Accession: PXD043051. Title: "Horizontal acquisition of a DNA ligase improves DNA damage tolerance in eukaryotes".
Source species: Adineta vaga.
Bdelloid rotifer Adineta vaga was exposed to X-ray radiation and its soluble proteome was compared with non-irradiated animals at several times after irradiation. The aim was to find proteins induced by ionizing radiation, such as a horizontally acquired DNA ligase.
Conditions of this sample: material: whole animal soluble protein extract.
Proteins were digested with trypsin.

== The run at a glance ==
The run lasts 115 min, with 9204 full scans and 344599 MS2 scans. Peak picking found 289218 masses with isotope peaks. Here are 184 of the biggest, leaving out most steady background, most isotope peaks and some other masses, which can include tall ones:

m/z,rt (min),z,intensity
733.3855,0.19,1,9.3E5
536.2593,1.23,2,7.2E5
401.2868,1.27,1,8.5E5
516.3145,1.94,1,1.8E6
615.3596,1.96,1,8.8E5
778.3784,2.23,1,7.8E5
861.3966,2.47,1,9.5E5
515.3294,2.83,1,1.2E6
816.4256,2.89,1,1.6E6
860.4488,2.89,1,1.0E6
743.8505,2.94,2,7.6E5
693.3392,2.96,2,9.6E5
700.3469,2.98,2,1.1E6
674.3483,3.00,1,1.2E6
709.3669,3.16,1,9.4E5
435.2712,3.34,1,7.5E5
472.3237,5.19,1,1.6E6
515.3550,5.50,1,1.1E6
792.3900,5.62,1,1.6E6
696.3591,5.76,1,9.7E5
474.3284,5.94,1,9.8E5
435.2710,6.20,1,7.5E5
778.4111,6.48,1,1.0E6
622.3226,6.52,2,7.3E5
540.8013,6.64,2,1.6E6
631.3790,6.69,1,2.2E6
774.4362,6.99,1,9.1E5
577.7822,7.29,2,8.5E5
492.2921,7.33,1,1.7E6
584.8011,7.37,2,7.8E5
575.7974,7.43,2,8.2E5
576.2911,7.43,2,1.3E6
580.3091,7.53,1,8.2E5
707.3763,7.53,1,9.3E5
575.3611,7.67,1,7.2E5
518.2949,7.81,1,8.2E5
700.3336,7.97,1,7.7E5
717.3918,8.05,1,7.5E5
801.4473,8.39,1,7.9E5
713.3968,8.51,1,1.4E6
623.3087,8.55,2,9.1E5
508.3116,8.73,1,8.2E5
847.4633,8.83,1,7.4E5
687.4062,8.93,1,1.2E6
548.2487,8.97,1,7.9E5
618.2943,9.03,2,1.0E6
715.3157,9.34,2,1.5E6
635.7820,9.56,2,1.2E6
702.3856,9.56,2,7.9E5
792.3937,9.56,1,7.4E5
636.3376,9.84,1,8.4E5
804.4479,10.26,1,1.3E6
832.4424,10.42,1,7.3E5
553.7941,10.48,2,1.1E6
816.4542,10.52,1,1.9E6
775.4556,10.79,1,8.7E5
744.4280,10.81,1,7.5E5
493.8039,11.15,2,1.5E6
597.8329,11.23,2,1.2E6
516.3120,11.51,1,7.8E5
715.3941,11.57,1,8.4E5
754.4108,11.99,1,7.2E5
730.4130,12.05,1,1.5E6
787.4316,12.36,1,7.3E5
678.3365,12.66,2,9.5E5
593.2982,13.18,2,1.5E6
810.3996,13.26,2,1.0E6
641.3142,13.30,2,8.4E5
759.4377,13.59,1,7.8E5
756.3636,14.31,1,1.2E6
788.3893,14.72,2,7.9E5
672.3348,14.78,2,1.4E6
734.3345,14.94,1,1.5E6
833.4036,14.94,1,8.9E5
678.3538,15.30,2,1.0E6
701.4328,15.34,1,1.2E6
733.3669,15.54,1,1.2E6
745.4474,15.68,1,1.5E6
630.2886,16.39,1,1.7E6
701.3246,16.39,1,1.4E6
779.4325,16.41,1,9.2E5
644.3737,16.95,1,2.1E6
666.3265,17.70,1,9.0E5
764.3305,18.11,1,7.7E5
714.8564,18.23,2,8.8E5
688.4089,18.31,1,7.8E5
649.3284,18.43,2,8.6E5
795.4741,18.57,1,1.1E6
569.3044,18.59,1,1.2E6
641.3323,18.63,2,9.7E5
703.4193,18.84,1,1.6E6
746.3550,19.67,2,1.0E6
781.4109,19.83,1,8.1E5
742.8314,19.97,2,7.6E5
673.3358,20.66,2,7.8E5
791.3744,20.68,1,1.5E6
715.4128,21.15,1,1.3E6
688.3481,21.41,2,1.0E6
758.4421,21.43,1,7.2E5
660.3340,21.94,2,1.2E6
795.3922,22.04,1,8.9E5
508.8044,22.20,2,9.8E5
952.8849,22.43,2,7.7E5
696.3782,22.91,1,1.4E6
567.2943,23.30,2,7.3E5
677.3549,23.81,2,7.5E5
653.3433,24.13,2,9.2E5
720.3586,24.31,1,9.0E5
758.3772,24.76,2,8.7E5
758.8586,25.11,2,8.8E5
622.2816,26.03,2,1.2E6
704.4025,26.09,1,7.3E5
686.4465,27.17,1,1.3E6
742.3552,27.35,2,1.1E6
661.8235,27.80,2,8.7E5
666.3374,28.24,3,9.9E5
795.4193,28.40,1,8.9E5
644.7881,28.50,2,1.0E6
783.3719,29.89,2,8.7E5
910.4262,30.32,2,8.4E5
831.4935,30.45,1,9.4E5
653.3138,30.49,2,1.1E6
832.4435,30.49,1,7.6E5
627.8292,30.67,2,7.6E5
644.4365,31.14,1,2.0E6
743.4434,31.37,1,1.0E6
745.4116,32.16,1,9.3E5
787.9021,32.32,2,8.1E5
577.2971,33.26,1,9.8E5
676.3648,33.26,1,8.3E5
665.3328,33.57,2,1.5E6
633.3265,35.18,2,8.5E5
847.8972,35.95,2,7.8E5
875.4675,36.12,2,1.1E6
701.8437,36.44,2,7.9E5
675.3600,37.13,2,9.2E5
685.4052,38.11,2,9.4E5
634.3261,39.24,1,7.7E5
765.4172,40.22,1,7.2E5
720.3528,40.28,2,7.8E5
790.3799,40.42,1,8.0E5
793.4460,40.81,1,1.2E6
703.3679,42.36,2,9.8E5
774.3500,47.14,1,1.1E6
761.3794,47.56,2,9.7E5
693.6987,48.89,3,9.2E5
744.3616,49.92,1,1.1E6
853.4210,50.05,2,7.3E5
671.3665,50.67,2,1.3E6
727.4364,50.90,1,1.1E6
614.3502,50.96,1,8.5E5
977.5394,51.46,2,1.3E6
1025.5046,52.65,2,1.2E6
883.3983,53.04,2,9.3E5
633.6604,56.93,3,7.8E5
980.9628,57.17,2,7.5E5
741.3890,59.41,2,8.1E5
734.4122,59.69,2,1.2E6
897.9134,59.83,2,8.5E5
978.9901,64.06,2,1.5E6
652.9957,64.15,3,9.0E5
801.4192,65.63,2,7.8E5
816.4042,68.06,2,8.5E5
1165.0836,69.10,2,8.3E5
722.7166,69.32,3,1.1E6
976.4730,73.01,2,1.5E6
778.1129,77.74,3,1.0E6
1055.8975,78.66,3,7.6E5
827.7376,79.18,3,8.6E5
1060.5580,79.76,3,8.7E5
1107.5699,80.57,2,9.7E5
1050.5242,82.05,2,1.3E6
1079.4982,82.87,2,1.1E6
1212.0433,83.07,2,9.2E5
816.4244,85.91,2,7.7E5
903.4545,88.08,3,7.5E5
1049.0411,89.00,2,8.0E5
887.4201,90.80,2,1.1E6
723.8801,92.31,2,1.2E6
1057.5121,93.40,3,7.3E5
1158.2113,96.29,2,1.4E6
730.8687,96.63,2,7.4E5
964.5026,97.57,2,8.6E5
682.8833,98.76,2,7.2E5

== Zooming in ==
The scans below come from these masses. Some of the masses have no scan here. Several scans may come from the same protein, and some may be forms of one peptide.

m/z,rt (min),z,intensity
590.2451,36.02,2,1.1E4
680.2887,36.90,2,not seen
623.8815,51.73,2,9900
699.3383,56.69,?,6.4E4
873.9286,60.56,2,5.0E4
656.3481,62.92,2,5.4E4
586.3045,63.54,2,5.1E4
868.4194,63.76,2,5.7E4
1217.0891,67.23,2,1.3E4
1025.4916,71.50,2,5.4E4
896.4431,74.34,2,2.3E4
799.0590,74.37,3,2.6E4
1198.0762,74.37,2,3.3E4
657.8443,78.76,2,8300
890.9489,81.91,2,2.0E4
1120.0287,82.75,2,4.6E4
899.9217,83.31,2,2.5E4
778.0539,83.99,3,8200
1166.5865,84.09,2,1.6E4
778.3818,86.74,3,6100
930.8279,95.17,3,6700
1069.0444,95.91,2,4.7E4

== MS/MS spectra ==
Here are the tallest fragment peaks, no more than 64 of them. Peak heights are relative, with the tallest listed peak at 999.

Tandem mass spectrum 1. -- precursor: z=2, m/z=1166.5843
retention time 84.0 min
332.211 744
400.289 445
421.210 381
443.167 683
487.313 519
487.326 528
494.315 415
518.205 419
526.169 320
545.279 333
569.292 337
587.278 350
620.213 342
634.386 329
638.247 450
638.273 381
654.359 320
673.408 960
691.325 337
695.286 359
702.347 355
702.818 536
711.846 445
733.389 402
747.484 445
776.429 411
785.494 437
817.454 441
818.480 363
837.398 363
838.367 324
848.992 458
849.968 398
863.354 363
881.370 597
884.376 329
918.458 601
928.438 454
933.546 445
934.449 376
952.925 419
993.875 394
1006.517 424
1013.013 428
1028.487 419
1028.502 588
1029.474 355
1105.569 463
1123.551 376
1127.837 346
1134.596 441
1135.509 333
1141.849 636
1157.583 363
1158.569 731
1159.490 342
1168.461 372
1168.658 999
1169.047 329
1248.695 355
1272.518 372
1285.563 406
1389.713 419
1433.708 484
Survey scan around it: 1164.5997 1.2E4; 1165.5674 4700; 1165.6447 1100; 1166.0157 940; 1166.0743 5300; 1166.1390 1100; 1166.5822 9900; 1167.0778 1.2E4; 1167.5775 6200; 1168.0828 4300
Suggested sequence: IYDMDKDGFISNGELFQVLK
Assignment confidence: high
Protein: a variant or close relative of EF-hand domain-containing protein (BJG266_LOCUS38234, A0A818N5B5, Adineta steineri)
Interpreted peaks: y(4) 487.326, y(5) 634.386, y(6) 747.484, y(8) 933.546, y(10) 1134.596, y(18)++ 1028.502, b(5) 638.247, b(7) 881.370, b(11) 1285.563, b(7)-H2O 863.354, b(18)-NH3++ 1028.487, prec-H2O++ 1157.583

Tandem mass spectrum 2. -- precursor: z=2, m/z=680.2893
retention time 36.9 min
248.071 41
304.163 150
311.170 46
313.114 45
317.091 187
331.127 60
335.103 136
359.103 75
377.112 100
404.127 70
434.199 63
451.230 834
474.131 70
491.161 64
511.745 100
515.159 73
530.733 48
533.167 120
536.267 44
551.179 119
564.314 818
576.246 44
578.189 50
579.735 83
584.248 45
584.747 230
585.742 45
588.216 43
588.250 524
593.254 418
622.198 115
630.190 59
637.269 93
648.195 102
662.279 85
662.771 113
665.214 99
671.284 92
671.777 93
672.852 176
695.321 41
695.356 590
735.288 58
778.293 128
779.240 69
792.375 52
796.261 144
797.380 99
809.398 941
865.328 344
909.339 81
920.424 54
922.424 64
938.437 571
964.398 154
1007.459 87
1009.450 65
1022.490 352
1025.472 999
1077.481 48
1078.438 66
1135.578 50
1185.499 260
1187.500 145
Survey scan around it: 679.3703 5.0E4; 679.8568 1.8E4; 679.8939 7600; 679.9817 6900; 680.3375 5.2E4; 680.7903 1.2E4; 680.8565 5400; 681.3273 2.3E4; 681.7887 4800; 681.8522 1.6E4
Suggested sequence: SSC[Carbamidomethyl]SENMLFER
Assignment confidence: very high
Protein: Glycoside hydrolase family 28 protein (EDS130_LOCUS1657, A0A814GNZ6, Adineta ricciae)
Interpreted peaks: y(2) 304.163, y(3) 451.230, y(4) 564.314, y(5) 695.356, y(6) 809.398, y(7) 938.437, y(8) 1025.472, y(9) 1185.499, y(9)++ 593.254, b(3) 335.103, b(5) 551.179, b(6) 665.214, b(7) 796.261, b(8) 909.339, y(3)-NH3 434.199, y(6)-NH3 792.375, y(7)-H2O 920.424, y(8)-H2O 1007.459, y(9)-H2O++ 584.248, y(9)-NH3++ 584.747, b(3)-H2O 317.091, b(4)-H2O 404.127, b(5)-H2O 533.167, b(6)-NH3 648.195, b(7)-NH3 779.240, prec-H2O++ 671.284, prec-NH3++ 671.777, internal SC[Carbamidomethyl] 248.071, internal SEN-H2O 313.114, internal SEN 331.127, internal C[Carbamidomethyl]SE-H2O 359.103, internal C[Carbamidomethyl]SE 377.112

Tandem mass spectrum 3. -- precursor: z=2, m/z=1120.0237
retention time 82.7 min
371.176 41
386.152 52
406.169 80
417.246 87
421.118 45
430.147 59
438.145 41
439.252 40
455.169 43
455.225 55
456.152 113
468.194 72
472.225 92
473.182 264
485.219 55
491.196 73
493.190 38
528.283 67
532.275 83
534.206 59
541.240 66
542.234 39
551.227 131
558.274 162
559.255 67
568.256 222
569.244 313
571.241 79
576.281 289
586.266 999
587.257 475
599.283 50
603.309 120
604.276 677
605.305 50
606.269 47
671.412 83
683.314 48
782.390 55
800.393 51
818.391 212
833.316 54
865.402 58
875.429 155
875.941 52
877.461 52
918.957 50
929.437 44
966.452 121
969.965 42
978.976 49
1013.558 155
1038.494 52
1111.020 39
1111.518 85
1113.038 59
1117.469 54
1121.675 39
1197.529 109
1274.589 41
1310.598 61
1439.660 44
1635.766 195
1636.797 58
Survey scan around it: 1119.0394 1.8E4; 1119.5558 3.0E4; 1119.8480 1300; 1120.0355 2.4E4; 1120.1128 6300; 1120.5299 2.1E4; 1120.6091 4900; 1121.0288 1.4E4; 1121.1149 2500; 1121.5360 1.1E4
Suggested sequence: GNMTSIPVELC[Carbamidomethyl]ATFDADEIR
Assignment confidence: very high
Protein: EF-hand domain-containing protein (BJG266_LOCUS38234, A0A818N5B5, Adineta steineri)
Interpreted peaks: y(3) 417.246, y(4) 532.275, y(5) 603.309, y(7) 865.402, y(8) 966.452, y(10) 1197.529, y(11) 1310.598, y(12) 1439.660, y(14) 1635.766, y(14)++ 818.391, b(5) 491.196, b(6) 604.276, b(8) 800.393, b(9) 929.437, b(4)-H2O 386.152, b(5)-H2O 473.182, b(6)-H2O 586.266, b(6)-NH3 587.257, b(7)-H2O 683.314, b(8)-H2O 782.390, a(6) 576.281, prec-H2O++ 1111.020, prec-NH3++ 1111.518, internal IPVE 439.252, internal PVELC[Carbamidomethyl] 599.283

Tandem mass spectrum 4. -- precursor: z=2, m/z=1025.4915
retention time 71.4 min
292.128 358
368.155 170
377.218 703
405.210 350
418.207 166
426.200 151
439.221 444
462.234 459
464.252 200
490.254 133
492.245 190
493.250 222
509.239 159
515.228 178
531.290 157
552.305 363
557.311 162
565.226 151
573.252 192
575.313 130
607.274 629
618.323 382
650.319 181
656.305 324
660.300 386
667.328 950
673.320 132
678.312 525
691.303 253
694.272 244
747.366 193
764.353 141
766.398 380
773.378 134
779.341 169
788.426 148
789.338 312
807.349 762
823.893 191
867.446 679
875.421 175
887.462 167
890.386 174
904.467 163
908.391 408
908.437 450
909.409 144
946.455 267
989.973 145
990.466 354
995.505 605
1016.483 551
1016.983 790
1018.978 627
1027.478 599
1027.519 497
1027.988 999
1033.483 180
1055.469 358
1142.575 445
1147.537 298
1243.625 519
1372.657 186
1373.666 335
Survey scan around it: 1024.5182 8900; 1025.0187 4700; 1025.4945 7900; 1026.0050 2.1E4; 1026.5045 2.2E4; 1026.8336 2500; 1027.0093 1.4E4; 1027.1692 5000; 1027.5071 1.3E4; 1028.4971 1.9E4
Suggested sequence: AFGLSDSETFQTVDLYEK
Assignment confidence: very high
Protein: Calponin-homology (CH) domain-containing protein (JYZ213_LOCUS30199, A0A815AWQ6, Adineta steineri)
Interpreted peaks: y(3) 439.221, y(4) 552.305, y(5) 667.328, y(6) 766.398, y(7) 867.446, y(8) 995.505, y(9) 1142.575, y(10) 1243.625, y(11) 1372.657, y(17)++ 989.973, b(7) 678.312, b(8) 807.349, b(9) 908.391, b(10) 1055.469, y(13)-NH3++ 779.341, b(7)-H2O 660.300, b(8)-H2O 789.338, b(9)-H2O 890.386, a(7) 650.319, a(10) 1027.478, prec-H2O++ 1016.483, prec-NH3++ 1016.983, internal FGLS 405.210

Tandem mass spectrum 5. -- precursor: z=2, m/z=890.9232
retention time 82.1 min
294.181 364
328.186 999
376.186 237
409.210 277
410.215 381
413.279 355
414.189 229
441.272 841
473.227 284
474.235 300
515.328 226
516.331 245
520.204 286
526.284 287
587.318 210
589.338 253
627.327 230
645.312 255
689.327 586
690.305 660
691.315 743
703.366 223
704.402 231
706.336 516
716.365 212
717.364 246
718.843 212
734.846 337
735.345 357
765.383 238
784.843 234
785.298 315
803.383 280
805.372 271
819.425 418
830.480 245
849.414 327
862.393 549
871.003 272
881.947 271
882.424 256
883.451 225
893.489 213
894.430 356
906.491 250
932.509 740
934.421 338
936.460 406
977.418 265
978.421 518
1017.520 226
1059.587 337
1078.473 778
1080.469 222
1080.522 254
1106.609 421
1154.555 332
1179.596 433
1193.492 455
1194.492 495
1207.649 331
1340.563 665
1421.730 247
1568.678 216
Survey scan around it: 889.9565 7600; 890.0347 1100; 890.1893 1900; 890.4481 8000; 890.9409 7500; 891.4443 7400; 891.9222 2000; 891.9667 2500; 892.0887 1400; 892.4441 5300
Suggested sequence: VIDIFDTDGN[Ammonia-loss]GEIDFK
Assignment confidence: moderate
Protein: EF-hand domain-containing protein (BJG266_LOCUS38234, A0A818N5B5, Adineta steineri), if the peptide is right
Interpreted peaks: y(2) 294.181, y(3) 409.210, y(7) 805.372, y(8) 862.393, y(9) 977.418, y(10) 1078.473, y(11) 1193.492, y(12) 1340.563, y(14) 1568.678, y(14)++ 784.843, b(3) 328.186, b(4) 441.272, b(6) 703.366, a(4) 413.279, internal DIF 376.186, y(11) M+1 1194.492

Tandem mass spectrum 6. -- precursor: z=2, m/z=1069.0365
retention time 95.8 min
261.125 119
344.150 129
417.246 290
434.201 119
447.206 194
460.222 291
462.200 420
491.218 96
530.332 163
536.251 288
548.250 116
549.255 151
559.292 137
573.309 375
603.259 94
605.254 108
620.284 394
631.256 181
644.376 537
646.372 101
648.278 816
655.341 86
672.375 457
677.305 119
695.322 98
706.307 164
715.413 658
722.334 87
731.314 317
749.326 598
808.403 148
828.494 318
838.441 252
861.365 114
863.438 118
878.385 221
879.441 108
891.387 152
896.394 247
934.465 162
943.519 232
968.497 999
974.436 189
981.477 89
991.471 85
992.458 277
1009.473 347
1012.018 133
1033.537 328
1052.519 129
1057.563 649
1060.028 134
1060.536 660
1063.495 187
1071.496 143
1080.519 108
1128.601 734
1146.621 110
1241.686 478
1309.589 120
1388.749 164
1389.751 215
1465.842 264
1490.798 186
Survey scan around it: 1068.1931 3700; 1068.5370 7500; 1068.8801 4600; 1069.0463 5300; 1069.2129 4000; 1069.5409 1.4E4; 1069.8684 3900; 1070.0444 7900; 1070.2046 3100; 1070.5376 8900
Suggested sequence: NSPYWTFLANDIANLEIR
Assignment confidence: very high
Protein: Glycoside hydrolase family 28 protein (EDS130_LOCUS1657, A0A814GNZ6, Adineta ricciae)
Interpreted peaks: y(3) 417.246, y(4) 530.332, y(5) 644.376, y(6) 715.413, y(7) 828.494, y(8) 943.519, y(9) 1057.563, y(10) 1128.601, y(11) 1241.686, y(12) 1388.749, y(14)++ 838.441, y(16)++ 968.497, y(17)++ 1012.018, b(4) 462.200, b(5) 648.278, b(6) 749.326, b(7) 896.394, b(8) 1009.473, b(9) 1080.519, b(11) 1309.589, b(5)-NH3 631.256, b(6)-H2O 731.314, b(7)-H2O 878.385, b(8)-H2O 991.471, b(8)-NH3 992.458, b(9)-NH3 1063.495, a(4) 434.201, a(5) 620.284, a(8) 981.477, a(9) 1052.519, prec-H2O++ 1060.028, prec-NH3++ 1060.536, internal PY 261.125, internal PYW 447.206, internal PYWT 548.250, internal PYWTF 695.322, internal PYWTFL 808.403, y(12) M+1 1389.751
Likely also present: DDLFNTNATIVADLVSAC[Carbamidomethyl]AK/2 at m/z 1069.53, with b(4) 491.218, y(5) 536.251, b(5) 605.254, b(6) 706.307, b(8) 891.387, y(9) 934.465, y(10) 1033.537, y(11) 1146.621

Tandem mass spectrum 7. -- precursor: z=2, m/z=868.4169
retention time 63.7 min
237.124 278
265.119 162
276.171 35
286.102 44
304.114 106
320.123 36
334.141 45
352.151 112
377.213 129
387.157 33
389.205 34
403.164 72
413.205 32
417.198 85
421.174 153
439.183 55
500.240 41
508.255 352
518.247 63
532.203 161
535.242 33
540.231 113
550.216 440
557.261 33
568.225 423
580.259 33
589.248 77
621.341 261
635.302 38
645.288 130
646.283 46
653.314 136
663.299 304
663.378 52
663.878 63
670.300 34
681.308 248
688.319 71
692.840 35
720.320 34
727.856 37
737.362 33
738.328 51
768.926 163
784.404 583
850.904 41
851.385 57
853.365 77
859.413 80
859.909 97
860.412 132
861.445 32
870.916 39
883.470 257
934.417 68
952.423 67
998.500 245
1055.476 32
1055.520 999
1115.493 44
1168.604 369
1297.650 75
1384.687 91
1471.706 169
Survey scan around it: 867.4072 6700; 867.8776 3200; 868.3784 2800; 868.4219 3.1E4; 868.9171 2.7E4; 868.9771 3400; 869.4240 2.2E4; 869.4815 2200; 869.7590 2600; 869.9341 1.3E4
Suggested sequence: TYSSEIGDVYIMTTR
Assignment confidence: very high
Protein: Translocon-associated protein subunit beta (BJG266_LOCUS5856, A0A813T0U1, Adineta steineri)
Interpreted peaks: y(2) 276.171, y(3) 377.213, y(4) 508.255, y(5) 621.341, y(6) 784.404, y(7) 883.470, y(8) 998.500, y(9) 1055.520, y(10) 1168.604, y(11) 1297.650, y(12) 1384.687, y(12)++ 692.840, y(13) 1471.706, b(2) 265.119, b(3) 352.151, b(4) 439.183, b(5) 568.225, b(6) 681.308, b(7) 738.328, b(8) 853.365, b(9) 952.423, b(10) 1115.493, y(13)-NH3++ 727.856, b(3)-H2O 334.141, b(4)-H2O 421.174, b(5)-H2O 550.216, b(6)-H2O 663.299, b(7)-H2O 720.320, b(9)-H2O 934.417, a(2) 237.124, a(5) 540.231, a(6) 653.314, prec-H2O++ 859.413, prec-NH3++ 859.909, internal SSE-H2O 286.102, internal SSE 304.114, internal SSEI 417.198, prec-NH3++ M+1 860.412

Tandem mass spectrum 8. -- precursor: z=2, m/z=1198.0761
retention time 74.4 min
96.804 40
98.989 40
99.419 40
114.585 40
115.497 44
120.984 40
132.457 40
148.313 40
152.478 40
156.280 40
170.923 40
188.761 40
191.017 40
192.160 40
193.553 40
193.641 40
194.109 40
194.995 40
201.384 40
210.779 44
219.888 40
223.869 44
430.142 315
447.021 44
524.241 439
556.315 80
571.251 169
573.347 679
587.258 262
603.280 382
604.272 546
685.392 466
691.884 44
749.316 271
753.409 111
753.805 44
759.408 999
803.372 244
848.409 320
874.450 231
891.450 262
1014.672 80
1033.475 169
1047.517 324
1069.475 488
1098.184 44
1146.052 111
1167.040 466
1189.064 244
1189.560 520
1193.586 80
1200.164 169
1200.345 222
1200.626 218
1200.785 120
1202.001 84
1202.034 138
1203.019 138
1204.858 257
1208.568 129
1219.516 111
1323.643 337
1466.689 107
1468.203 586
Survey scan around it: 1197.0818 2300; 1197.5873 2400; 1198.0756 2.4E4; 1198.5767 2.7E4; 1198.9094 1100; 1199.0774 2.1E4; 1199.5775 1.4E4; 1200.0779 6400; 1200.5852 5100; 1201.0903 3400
Compared with scan 3, the neutral mass is about 156.10 Da heavier. The peaks in common include that scan's b(6). Moved by the same mass: that scan's y(3) to 573.347 (y(4) here), y(5) to 759.408 (y(6) here), y(11) to 1466.689 (y(12) here).
Suggested sequence: GNMTSIPVELC[Carbamidomethyl]ATFDADEIRR
Assignment confidence: high
Protein: EF-hand domain-containing protein (BJG266_LOCUS38234, A0A818N5B5, Adineta steineri)
Interpreted peaks: y(4) 573.347, y(6) 759.408, y(7) 874.450, y(10) 1193.586, y(12) 1466.689, b(6) 604.272, y(4)-NH3 556.315, b(6)-NH3 587.258, prec-H2O++ 1189.064, prec-NH3++ 1189.560

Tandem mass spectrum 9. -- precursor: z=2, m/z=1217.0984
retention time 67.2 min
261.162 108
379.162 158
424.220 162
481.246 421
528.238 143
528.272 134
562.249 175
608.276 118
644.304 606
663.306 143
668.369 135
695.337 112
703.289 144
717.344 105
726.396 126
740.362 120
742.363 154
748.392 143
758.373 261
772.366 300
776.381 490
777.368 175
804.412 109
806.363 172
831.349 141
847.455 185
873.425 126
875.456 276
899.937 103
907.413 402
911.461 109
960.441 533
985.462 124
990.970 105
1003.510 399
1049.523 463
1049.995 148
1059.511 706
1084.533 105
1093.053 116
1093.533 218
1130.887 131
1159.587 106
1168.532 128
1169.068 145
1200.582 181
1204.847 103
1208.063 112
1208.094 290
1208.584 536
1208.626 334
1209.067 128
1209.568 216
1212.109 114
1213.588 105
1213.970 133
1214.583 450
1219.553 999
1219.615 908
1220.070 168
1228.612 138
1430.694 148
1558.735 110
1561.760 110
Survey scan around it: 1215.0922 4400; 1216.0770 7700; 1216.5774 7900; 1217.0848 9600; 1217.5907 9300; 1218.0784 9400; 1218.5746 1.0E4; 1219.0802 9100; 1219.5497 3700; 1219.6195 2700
Suggested sequence: IFSPETISQGNTVVSTQYGYNK
Assignment confidence: high
Protein: Calponin-homology (CH) domain-containing protein (JYZ213_LOCUS30199, A0A815AWQ6, Adineta steineri)
Interpreted peaks: y(3) 424.220, y(4) 481.246, y(5) 644.304, y(6) 772.366, y(7) 873.425, y(8) 960.441, y(9) 1059.511, y(13) 1430.694, y(14) 1558.735, b(2) 261.162, b(8) 875.456, b(9) 1003.510, a(8) 847.455, prec-H2O++ 1208.094, prec-NH3++ 1208.584

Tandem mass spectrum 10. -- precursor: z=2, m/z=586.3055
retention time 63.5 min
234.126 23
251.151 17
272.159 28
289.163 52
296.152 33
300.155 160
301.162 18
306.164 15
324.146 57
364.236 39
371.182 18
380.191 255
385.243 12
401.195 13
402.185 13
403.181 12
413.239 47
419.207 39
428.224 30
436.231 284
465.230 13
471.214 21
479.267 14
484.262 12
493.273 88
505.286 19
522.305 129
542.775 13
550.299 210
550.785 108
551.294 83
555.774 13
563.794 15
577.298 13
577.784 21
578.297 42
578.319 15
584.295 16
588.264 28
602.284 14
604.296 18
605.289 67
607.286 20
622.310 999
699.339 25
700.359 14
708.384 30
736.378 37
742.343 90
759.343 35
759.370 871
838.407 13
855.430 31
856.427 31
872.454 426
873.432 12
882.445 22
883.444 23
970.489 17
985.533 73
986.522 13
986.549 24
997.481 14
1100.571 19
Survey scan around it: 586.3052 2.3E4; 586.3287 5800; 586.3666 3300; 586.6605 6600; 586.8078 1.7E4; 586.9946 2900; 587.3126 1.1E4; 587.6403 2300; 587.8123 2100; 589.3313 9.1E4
Suggested sequence: ADILHWFNR
Assignment confidence: very high
Protein: Glucose-methanol-choline oxidoreductase N-terminal domain-containing protein (JYZ213_LOCUS359, A0A813MEB4, Adineta steineri)
Interpreted peaks: y(2) 289.163, y(3) 436.231, y(4) 622.310, y(5) 759.370, y(5)++ 380.191, y(6) 872.454, y(7) 985.533, y(7)++ 493.273, y(8) 1100.571, y(8)++ 550.785, b(3) 300.155, b(4) 413.239, b(5) 550.299, b(6) 736.378, b(7) 883.444, b(8) 997.481, y(3)-NH3 419.207, y(4)-H2O 604.296, y(4)-NH3 605.289, y(5)-NH3 742.343, y(6)-NH3 855.430, a(3) 272.159, a(4) 385.243, a(5) 522.305, a(6) 708.384, prec-H2O++ 577.298, prec-NH3++ 577.784, internal LH 251.151, internal HW-CO 296.152, internal HW 324.146, internal ILH 364.236, internal HWF 471.214, internal LHWF 584.295, y(6)-NH3 M+1 856.427

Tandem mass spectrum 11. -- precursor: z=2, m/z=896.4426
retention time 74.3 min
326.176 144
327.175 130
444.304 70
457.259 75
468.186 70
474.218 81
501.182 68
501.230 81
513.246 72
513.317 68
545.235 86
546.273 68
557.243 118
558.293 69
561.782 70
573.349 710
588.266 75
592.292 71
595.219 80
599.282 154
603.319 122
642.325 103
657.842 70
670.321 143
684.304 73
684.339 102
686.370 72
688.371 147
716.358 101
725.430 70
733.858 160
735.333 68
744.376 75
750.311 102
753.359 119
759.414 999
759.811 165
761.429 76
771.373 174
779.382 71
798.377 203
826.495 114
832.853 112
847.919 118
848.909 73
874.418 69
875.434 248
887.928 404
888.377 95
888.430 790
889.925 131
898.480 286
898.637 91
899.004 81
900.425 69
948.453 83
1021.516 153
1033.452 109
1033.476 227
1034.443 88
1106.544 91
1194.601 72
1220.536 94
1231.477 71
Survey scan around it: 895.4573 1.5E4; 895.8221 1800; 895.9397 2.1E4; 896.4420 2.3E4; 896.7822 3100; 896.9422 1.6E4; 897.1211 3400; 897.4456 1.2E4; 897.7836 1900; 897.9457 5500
Suggested sequence: PVELC[Carbamidomethyl]ATFDADEIRR
Assignment confidence: very high
Protein: EF-hand domain-containing protein (BJG266_LOCUS38234, A0A818N5B5, Adineta steineri)
Interpreted peaks: y(3) 444.304, y(4) 573.349, y(5) 688.371, y(6) 759.414, y(8) 1021.516, y(9)++ 561.782, y(12)++ 733.858, y(13)++ 798.377, y(14)++ 847.919, b(3) 326.176, b(5) 599.282, b(6) 670.321, b(7) 771.373, b(9) 1033.476, b(7)-H2O 753.359, b(8)-H2O 900.425, prec-NH3++ 887.928, prec-NH3++ M+1 888.430

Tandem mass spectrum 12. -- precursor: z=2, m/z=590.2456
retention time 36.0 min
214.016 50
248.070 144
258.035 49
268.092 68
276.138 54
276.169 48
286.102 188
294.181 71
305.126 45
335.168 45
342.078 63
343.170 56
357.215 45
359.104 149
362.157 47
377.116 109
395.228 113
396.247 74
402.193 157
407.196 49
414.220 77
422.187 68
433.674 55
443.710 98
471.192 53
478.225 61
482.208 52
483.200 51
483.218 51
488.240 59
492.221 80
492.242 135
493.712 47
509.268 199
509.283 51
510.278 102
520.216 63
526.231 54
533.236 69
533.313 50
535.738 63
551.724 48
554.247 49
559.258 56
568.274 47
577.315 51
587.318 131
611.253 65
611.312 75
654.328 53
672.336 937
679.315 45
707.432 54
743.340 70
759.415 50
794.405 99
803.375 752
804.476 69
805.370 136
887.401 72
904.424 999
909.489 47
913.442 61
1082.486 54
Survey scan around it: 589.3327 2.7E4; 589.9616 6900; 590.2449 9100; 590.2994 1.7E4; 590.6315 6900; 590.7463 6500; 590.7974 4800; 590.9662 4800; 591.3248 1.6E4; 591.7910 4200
Suggested sequence: DC[Carbamidomethyl]TMYNTFK
Assignment confidence: very high
Protein: Glycoside hydrolase family 28 protein (EDS130_LOCUS1657, A0A814GNZ6, Adineta ricciae)
Interpreted peaks: y(2) 294.181, y(3) 395.228, y(4) 509.268, y(5) 672.336, y(6) 803.375, y(6)++ 402.193, y(7) 904.424, b(3) 377.116, y(2)-H2O 276.169, y(4)-NH3 492.242, y(5)-H2O 654.328, y(7)-NH3 887.401, y(7)-H2O++ 443.710, b(3)-H2O 359.104, a(2) 248.070, internal YNTF 526.231

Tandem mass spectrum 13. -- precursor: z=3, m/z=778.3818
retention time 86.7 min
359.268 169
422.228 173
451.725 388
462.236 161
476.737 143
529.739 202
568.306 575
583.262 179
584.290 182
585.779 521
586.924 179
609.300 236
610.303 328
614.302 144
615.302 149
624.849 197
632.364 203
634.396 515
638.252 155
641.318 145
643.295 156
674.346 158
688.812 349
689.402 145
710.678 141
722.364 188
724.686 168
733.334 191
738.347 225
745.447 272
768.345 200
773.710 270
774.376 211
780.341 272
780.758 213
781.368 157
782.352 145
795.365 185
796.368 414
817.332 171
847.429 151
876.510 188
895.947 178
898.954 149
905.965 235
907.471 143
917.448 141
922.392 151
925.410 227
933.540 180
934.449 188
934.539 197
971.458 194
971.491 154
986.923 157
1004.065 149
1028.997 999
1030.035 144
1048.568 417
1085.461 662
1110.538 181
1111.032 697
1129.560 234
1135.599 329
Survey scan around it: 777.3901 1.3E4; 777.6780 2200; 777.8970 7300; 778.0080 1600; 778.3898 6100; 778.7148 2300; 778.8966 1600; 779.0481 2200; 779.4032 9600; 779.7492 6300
Against scan 1, this peptide measures about 0.97 Da heavier. Recurring here: scan 1's b(5), y(5) and y(8). Moved by the same mass, divided by the ion's charge: that scan's y(18)++ to 1028.997.
Suggested sequence: IYDMDKDGFISN[Deamidated]GELFQVLK
Assignment confidence: high
Protein: a variant or close relative of EF-hand domain-containing protein (BJG266_LOCUS38234, A0A818N5B5, Adineta steineri)
Interpreted peaks: y(3) 359.268, y(5) 634.396, y(7) 876.510, y(8) 933.540, y(9) 1048.568, y(10) 1135.599, y(10)++ 568.306, y(11)++ 624.849, y(16)++ 905.965, y(17)++ 971.491, y(18)++ 1028.997, y(19)++ 1110.538, b(5) 638.252, b(9) 1085.461, b(11)++ 643.295, y(8) M+1 934.539

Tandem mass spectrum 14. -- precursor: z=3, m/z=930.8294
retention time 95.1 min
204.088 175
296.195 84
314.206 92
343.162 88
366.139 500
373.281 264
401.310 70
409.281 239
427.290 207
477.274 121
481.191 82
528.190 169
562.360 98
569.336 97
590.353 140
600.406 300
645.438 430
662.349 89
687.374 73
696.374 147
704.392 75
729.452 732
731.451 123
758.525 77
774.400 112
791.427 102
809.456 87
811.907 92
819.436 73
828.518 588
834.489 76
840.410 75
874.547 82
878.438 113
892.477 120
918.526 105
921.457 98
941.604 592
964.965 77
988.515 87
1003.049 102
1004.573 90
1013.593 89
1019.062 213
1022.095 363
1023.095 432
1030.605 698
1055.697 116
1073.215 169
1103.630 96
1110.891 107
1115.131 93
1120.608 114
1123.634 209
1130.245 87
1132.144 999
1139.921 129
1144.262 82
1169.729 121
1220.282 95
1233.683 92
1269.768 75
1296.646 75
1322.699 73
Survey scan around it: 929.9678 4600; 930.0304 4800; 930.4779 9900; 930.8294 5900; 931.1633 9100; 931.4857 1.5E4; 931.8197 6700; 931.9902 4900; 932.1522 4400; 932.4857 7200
Suggested sequence: LISIYN[Glycan:HexNAc2Hex2]STNLLVENILLK
Assignment confidence: high
Protein: Glycoside hydrolase family 28 protein (EDS130_LOCUS1657, A0A814GNZ6, Adineta ricciae)
Interpreted peaks: y(3) 373.281, y(5) 600.406, y(6) 729.452, y(7) 828.518, y(8) 941.604, y(11) 1269.768, b(3) 314.206, b(4) 427.290, b(5) 590.353, b(6) 704.392, b(7) 791.427, b(8) 892.477, b(3)-H2O 296.195, b(4)-H2O 409.281, b(6)-NH3 687.374, b(7)-NH3 774.400, b(9)-H2O 988.515, a(5) 562.360, ox HexNAc 204.088, ox HexHexNAc 366.139, ox Hex2HexNAc 528.190, Y0++ 1030.605, Y1++ 1132.144, Y2++ 1233.683, internal VEN 343.162

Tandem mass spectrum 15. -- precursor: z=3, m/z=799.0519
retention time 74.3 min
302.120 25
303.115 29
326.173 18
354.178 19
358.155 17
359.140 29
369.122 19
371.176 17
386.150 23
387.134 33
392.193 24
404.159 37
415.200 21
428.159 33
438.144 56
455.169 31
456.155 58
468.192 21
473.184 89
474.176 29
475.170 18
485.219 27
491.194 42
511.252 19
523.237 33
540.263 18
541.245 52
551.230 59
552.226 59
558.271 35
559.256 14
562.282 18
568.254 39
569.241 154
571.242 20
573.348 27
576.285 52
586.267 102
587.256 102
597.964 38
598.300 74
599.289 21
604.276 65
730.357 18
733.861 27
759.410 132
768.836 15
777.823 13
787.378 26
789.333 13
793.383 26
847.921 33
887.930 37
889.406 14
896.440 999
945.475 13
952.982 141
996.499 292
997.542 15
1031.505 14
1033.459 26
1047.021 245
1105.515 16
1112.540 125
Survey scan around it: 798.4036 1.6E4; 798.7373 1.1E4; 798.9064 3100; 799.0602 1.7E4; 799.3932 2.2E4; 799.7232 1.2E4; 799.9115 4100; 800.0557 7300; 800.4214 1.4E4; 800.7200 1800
Same neutral mass as scan 8, in a different charge state and at about the same time. Shared peaks include that scan's b(6), y(4) and y(6).
Suggested sequence: GNMTSIPVELC[Carbamidomethyl]ATFDADEIRR
Assignment confidence: very high
Protein: EF-hand domain-containing protein (BJG266_LOCUS38234, A0A818N5B5, Adineta steineri)
Interpreted peaks: y(4) 573.348, y(6) 759.410, y(8)++ 511.252, y(12)++ 733.861, y(14)++ 847.921, y(15)++ 896.440, y(16)++ 952.982, y(17)++ 996.499, y(18)++ 1047.021, y(19)++ 1112.540, b(3) 303.115, b(4) 404.159, b(5) 491.194, b(6) 604.276, y(9)-NH3 1105.515, y(15)-NH3++ 887.930, b(4)-H2O 386.150, b(4)-NH3 387.134, b(5)-H2O 473.184, b(6)-H2O 586.267, b(6)-NH3 587.256, a(6) 576.285, prec-NH3+++ 793.383, internal PVE 326.173, internal PVELC[Carbamidomethyl] 599.289

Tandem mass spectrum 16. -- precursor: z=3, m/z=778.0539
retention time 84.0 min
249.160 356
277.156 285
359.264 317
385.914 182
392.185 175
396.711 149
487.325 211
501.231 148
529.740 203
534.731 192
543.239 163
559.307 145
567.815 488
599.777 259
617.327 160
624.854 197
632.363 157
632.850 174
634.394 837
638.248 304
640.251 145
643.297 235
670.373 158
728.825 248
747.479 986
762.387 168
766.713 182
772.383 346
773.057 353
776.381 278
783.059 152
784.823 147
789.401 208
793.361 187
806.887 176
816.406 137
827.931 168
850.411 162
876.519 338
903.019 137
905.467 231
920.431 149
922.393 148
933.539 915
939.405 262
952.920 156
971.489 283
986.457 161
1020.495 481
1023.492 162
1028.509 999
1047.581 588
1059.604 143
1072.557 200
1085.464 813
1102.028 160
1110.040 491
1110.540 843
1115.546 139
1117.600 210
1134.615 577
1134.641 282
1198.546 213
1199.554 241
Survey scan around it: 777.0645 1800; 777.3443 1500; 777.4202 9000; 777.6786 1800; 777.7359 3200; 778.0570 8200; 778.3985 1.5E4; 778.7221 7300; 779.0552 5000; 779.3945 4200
Same neutral mass as scan 1, in a different charge state and at about the same time. Recurring here: scan 1's b(5), y(4), y(5), y(6), y(8), y(10) and y(18)++.
Suggested sequence: IYDMDKDGFISNGELFQVLK
Assignment confidence: very high
Protein: a variant or close relative of EF-hand domain-containing protein (BJG266_LOCUS38234, A0A818N5B5, Adineta steineri)
Interpreted peaks: y(3) 359.264, y(4) 487.325, y(5) 634.394, y(6) 747.479, y(7) 876.519, y(8) 933.539, y(9) 1047.581, y(10) 1134.615, y(10)++ 567.815, y(16)++ 905.467, y(18)++ 1028.509, y(19)++ 1110.040, b(2) 277.156, b(3) 392.185, b(5) 638.248, b(9) 1085.464, b(9)++ 543.239, b(10) 1198.546, b(10)++ 599.777, b(11)++ 643.297, b(13)++ 728.825, y(10)-NH3 1117.600, y(10)-NH3++ 559.307, b(9)-NH3++ 534.731, b(14)-NH3++ 784.823, a(2) 249.160, prec-NH3+++ 772.383, y(19)++ M+1 1110.540, b(10) M+1 1199.554

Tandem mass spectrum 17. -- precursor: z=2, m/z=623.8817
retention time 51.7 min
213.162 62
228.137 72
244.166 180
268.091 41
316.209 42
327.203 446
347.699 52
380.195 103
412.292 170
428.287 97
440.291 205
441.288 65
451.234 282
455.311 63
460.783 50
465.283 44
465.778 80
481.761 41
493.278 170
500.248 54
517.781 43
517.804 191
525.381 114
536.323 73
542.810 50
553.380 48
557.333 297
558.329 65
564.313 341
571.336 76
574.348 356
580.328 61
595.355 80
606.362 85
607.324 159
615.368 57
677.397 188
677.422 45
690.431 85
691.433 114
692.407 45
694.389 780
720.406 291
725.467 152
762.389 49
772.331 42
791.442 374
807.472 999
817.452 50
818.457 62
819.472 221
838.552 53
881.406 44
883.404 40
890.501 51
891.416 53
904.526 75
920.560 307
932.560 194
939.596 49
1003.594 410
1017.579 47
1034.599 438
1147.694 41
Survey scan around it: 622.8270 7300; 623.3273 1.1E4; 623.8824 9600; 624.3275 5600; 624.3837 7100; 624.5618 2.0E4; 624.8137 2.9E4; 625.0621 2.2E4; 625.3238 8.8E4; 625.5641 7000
Suggested sequence: LLNVIHQ[Deamidated]LAPK
Assignment confidence: very high
Protein: Glucose-methanol-choline oxidoreductase N-terminal domain-containing protein (JYZ213_LOCUS359, A0A813MEB4, Adineta steineri)
Interpreted peaks: y(2) 244.166, y(4) 428.287, y(5) 557.333, y(6) 694.389, y(6)++ 347.699, y(7) 807.472, b(4) 440.291, b(5) 553.380, b(6) 690.431, b(7) 819.472, b(8) 932.560, b(9) 1003.594, a(4) 412.292, a(5) 525.381, prec-NH3++ 615.368, internal LNV 327.203, internal IHQ[Deamidated] 380.195, internal HQ[Deamidated]LA 451.234, internal IHQ[Deamidated]L 493.278

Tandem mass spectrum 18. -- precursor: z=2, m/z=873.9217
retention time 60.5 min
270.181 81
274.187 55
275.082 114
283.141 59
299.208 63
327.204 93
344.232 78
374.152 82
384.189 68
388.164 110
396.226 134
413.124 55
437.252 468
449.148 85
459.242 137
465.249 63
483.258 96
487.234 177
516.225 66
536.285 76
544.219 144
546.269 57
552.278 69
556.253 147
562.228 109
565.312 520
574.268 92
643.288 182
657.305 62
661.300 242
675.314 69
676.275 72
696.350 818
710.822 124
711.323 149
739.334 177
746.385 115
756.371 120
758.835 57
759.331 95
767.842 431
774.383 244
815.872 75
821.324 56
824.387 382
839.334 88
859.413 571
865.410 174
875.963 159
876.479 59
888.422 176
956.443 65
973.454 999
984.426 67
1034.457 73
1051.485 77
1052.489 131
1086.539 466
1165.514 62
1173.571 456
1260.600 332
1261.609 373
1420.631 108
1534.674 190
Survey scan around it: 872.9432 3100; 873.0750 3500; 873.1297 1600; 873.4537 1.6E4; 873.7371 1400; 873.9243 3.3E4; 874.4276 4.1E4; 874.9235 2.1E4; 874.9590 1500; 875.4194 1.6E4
Suggested sequence: VLGGC[Carbamidomethyl]SSINYMQYVR
Assignment confidence: very high
Protein: Glucose-methanol-choline oxidoreductase N-terminal domain-containing protein (JYZ213_LOCUS359, A0A813MEB4, Adineta steineri)
Interpreted peaks: y(2) 274.187, y(3) 437.252, y(4) 565.312, y(5) 696.350, y(6) 859.413, y(7) 973.454, y(8) 1086.539, y(9) 1173.571, y(10) 1260.600, y(11) 1420.631, y(11)++ 710.822, y(12)++ 739.334, y(13) 1534.674, y(13)++ 767.842, y(14)++ 824.387, b(3) 270.181, b(4) 327.204, b(5) 487.234, b(6) 574.268, b(7) 661.300, b(8) 774.383, b(9) 888.422, b(10) 1051.485, y(7)-NH3 956.443, y(13)-H2O++ 758.835, y(13)-NH3++ 759.331, y(14)-NH3++ 815.872, b(6)-H2O 556.253, b(7)-H2O 643.288, b(8)-H2O 756.371, b(10)-NH3 1034.457, b(11)-NH3 1165.514, a(4) 299.208, a(6) 546.269, a(8) 746.385, prec-NH3++ 865.410, internal GGC[Carbamidomethyl] 275.082, internal LGGC[Carbamidomethyl] 388.164, y(11)++ M+1 711.323, y(10) M+1 1261.609

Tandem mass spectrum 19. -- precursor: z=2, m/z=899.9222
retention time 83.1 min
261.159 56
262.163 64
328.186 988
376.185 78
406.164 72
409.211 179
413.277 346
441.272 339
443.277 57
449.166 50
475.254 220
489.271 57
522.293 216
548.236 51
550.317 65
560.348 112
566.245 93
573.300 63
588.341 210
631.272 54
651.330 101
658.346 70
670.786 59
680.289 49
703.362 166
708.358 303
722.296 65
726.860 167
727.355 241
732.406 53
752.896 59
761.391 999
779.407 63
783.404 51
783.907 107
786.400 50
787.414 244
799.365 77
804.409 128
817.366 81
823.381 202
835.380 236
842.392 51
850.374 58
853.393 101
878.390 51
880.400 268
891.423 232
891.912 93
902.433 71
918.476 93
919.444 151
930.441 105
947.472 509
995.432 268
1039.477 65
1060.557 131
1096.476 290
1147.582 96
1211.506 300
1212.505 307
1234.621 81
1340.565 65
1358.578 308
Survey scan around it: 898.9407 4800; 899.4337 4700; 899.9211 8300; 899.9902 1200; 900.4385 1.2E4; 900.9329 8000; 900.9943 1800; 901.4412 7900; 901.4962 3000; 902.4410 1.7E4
Suggested sequence: VIDIFDTDGN[Deamidated]GEIDFK
Assignment confidence: very high
Protein: EF-hand domain-containing protein (BJG266_LOCUS38234, A0A818N5B5, Adineta steineri)
Interpreted peaks: y(3) 409.211, y(4) 522.293, y(5) 651.330, y(6) 708.358, y(7) 823.381, y(8) 880.400, y(9) 995.432, y(10) 1096.476, y(11) 1211.506, y(12) 1358.578, y(15)++ 850.374, b(3) 328.186, b(4) 441.272, b(5) 588.341, b(6) 703.362, b(7) 804.409, b(8) 919.444, y(12)-H2O 1340.565, y(12)-H2O++ 670.786, b(7)-H2O 786.400, a(4) 413.277, a(5) 560.348, prec-NH3++ 891.423, internal IF 261.159, internal DIF 376.185, internal IDIF 489.271, y(11) M+1 1212.505

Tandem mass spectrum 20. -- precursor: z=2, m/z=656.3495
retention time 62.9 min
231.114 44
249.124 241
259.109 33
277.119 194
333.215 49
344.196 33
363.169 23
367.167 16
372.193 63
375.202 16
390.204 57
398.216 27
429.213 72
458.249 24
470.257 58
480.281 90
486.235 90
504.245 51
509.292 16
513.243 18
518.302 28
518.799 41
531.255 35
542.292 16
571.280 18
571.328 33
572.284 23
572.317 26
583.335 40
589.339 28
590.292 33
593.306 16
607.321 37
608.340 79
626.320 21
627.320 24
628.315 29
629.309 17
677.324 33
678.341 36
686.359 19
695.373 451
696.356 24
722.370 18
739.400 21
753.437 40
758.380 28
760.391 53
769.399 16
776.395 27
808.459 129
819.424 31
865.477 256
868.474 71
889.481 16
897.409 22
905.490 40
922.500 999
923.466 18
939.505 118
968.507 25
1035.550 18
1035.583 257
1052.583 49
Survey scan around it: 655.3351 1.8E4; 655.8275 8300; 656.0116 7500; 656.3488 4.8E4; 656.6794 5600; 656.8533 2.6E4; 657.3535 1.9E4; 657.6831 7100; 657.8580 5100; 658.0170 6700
Suggested sequence: EFIGGISQFSVK
Assignment confidence: very high
Protein: EF-hand domain-containing protein (BJG266_LOCUS38234, A0A818N5B5, Adineta steineri)
Interpreted peaks: y(3) 333.215, y(4) 480.281, y(5) 608.340, y(6) 695.373, y(7) 808.459, y(8) 865.477, y(9) 922.500, y(10) 1035.583, b(2) 277.119, b(3) 390.204, b(5) 504.245, y(6)-NH3 678.341, y(10)-H2O++ 509.292, b(2)-H2O 259.109, b(3)-H2O 372.193, b(4)-H2O 429.213, b(5)-H2O 486.235, b(7)-H2O 686.359, a(2) 249.124, internal SQF 363.169, internal FIGG 375.202

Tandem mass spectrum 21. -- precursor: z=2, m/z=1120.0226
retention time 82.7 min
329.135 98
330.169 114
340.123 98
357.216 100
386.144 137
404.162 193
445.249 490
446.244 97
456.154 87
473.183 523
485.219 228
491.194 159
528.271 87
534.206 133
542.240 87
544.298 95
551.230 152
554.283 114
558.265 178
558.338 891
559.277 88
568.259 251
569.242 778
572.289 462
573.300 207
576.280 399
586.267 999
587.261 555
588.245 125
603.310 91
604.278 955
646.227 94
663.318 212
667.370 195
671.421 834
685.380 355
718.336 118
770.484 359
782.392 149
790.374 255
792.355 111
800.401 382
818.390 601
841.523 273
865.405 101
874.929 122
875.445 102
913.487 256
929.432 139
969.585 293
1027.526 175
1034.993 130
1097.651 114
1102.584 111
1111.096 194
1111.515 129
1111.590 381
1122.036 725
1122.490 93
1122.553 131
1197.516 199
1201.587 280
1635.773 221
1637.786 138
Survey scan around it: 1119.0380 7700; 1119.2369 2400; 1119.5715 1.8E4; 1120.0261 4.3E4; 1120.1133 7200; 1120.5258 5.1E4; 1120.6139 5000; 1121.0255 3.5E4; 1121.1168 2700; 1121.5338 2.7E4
Same precursor as scan 3 and at about the same time. The peaks in common include that scan's b(6), b(8), b(9), y(5), y(7), y(10), y(14) and y(14)++.
Suggested sequence: GNMTSIPVELC[Carbamidomethyl]ATFDADEIR
Assignment confidence: high
Protein: EF-hand domain-containing protein (BJG266_LOCUS38234, A0A818N5B5, Adineta steineri)
Interpreted peaks: y(5) 603.310, y(6) 718.336, y(7) 865.405, y(10) 1197.516, y(14) 1635.773, y(14)++ 818.390, y(15)++ 874.929, b(4) 404.162, b(5) 491.194, b(6) 604.278, b(8) 800.401, b(9) 929.432, b(4)-H2O 386.144, b(5)-H2O 473.183, b(6)-H2O 586.267, b(8)-H2O 782.392, a(6) 576.280, prec-NH3++ 1111.515

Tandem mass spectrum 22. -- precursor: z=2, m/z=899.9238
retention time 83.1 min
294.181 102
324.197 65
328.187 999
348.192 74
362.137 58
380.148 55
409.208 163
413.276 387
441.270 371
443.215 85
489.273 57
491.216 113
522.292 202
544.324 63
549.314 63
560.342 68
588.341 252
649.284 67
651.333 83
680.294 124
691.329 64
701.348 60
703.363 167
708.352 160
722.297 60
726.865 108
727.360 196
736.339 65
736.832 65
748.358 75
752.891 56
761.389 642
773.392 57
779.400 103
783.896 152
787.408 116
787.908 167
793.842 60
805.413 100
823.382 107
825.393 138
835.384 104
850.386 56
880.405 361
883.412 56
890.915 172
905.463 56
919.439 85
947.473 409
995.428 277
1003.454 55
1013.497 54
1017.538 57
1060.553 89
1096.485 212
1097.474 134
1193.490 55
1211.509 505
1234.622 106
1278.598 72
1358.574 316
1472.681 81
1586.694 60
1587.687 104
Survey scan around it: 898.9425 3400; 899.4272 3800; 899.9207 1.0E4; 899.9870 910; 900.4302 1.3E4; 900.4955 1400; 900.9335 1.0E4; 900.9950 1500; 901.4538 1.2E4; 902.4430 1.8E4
The same precursor as scan 19 and at about the same time. Recurring here: scan 19's y(6), y(7), y(8), y(9), y(10), y(11), y(12) and y(15)++.
Suggested sequence: VIDIFDTDGN[Deamidated]GEIDFK
Assignment confidence: very high
Protein: EF-hand domain-containing protein (BJG266_LOCUS38234, A0A818N5B5, Adineta steineri)
Interpreted peaks: y(2) 294.181, y(3) 409.208, y(4) 522.292, y(5) 651.333, y(6) 708.352, y(7) 823.382, y(8) 880.405, y(9) 995.428, y(10) 1096.485, y(11) 1211.509, y(12) 1358.574, y(13)++ 736.339, y(14) 1586.694, y(14)++ 793.842, y(15)++ 850.386, b(3) 328.187, b(4) 441.270, b(5) 588.341, b(6) 703.363, b(8) 919.439, y(6)-NH3 691.329, y(11)-H2O 1193.490, a(4) 413.276, a(5) 560.342, prec-H2O++ 890.915, internal IDIF 489.273, internal DIFD 491.216, y(14) M+1 1587.687

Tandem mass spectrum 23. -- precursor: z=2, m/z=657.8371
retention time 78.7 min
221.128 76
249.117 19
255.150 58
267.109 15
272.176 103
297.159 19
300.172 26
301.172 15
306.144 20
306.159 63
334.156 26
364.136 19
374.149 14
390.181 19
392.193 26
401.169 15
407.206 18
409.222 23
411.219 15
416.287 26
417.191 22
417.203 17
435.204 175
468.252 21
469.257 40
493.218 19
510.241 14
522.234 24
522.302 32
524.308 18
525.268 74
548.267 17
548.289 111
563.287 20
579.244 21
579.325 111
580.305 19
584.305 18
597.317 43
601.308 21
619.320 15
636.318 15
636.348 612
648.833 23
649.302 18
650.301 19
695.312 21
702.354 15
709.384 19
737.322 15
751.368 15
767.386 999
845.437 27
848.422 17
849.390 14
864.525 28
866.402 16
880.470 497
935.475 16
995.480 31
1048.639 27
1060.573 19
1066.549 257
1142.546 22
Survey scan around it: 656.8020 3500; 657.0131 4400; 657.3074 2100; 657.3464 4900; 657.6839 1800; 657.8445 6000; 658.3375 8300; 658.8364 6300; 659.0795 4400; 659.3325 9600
Suggested sequence: TFWLMGGIYAR
Assignment confidence: very high
Protein: Glycoside hydrolase family 28 protein (EDS130_LOCUS1657, A0A814GNZ6, Adineta ricciae)
Interpreted peaks: y(3) 409.222, y(4) 522.302, y(5) 579.325, y(6) 636.348, y(7) 767.386, y(8) 880.470, y(9) 1066.549, b(3) 435.204, b(4) 548.289, y(3)-NH3 392.193, y(6)-NH3 619.320, y(9)-NH3++ 525.268, b(3)-H2O 417.191, a(2) 221.128, a(3) 407.206, prec-H2O++ 648.833, internal WL-CO 272.176, internal WL 300.172, internal FW-CO 306.159, internal FW 334.156

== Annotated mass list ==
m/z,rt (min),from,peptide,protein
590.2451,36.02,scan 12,DC[Carbamidomethyl]TMYNTFK,Glycoside hydrolase family 28 protein (A0A814GNZ6)
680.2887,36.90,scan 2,SSC[Carbamidomethyl]SENMLFER,Glycoside hydrolase family 28 protein (A0A814GNZ6)
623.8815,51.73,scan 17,LLNVIHQ[Deamidated]LAPK,Glucose-methanol-choline oxidoreductase N-terminal domain-containing protein (A0A813MEB4)
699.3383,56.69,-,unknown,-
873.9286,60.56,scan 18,VLGGC[Carbamidomethyl]SSINYMQYVR,Glucose-methanol-choline oxidoreductase N-terminal domain-containing protein (A0A813MEB4)
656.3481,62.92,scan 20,EFIGGISQFSVK,EF-hand domain-containing protein (A0A818N5B5)
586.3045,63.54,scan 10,ADILHWFNR,Glucose-methanol-choline oxidoreductase N-terminal domain-containing protein (A0A813MEB4)
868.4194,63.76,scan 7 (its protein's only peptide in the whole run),TYSSEIGDVYIMTTR,Translocon-associated protein subunit beta (A0A813T0U1) (rests on one peptide)
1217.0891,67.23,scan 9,IFSPETISQGNTVVSTQYGYNK,Calponin-homology (CH) domain-containing protein (A0A815AWQ6)
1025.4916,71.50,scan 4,AFGLSDSETFQTVDLYEK,Calponin-homology (CH) domain-containing protein (A0A815AWQ6)
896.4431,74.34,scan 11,PVELC[Carbamidomethyl]ATFDADEIRR,EF-hand domain-containing protein (A0A818N5B5)
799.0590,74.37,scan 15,GNMTSIPVELC[Carbamidomethyl]ATFDADEIRR,EF-hand domain-containing protein (A0A818N5B5)
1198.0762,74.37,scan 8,GNMTSIPVELC[Carbamidomethyl]ATFDADEIRR,EF-hand domain-containing protein (A0A818N5B5)
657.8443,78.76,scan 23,TFWLMGGIYAR,Glycoside hydrolase family 28 protein (A0A814GNZ6)
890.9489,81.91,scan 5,VIDIFDTDGN[Ammonia-loss]GEIDFK (uncertain),"EF-hand domain-containing protein (A0A818N5B5), if the peptide is right"
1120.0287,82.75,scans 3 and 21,GNMTSIPVELC[Carbamidomethyl]ATFDADEIR,EF-hand domain-containing protein (A0A818N5B5)
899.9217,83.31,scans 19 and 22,VIDIFDTDGN[Deamidated]GEIDFK,EF-hand domain-containing protein (A0A818N5B5)
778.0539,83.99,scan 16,IYDMDKDGFISNGELFQVLK,a variant or close relative of EF-hand domain-containing protein (A0A818N5B5)
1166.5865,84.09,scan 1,IYDMDKDGFISNGELFQVLK,a variant or close relative of EF-hand domain-containing protein (A0A818N5B5)
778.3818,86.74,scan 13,IYDMDKDGFISN[Deamidated]GELFQVLK,a variant or close relative of EF-hand domain-containing protein (A0A818N5B5)
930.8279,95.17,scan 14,LISIYN[Glycan:HexNAc2Hex2]STNLLVENILLK,Glycoside hydrolase family 28 protein (A0A814GNZ6)
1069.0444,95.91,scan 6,NSPYWTFLANDIANLEIR,Glycoside hydrolase family 28 protein (A0A814GNZ6)

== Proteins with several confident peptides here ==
- Scans 1, 3, 8, 11, 13, 15, 16, 19, 20, 21 and 22: 6 peptides of EF-hand domain-containing protein (BJG266_LOCUS38234, A0A818N5B5, Adineta steineri) or of its close relatives. Scan 5 may belong here too.
- Scans 2, 6, 12, 14 and 23: 5 peptides of Glycoside hydrolase family 28 protein (EDS130_LOCUS1657, A0A814GNZ6, Adineta ricciae). These scans cover residues 78-88, 168-203, 264-274 and 303-311 of its 455 residues.
- Scans 4 and 9: 2 peptides of Calponin-homology (CH) domain-containing protein (JYZ213_LOCUS30199, A0A815AWQ6, Adineta steineri). These scans cover residues 98-115 and 151-172 of its 187 residues.
- Scans 10, 17 and 18: 3 peptides of Glucose-methanol-choline oxidoreductase N-terminal domain-containing protein (JYZ213_LOCUS359, A0A813MEB4, Adineta steineri). These scans cover residues 121-135 and 693-712 of its 739 residues.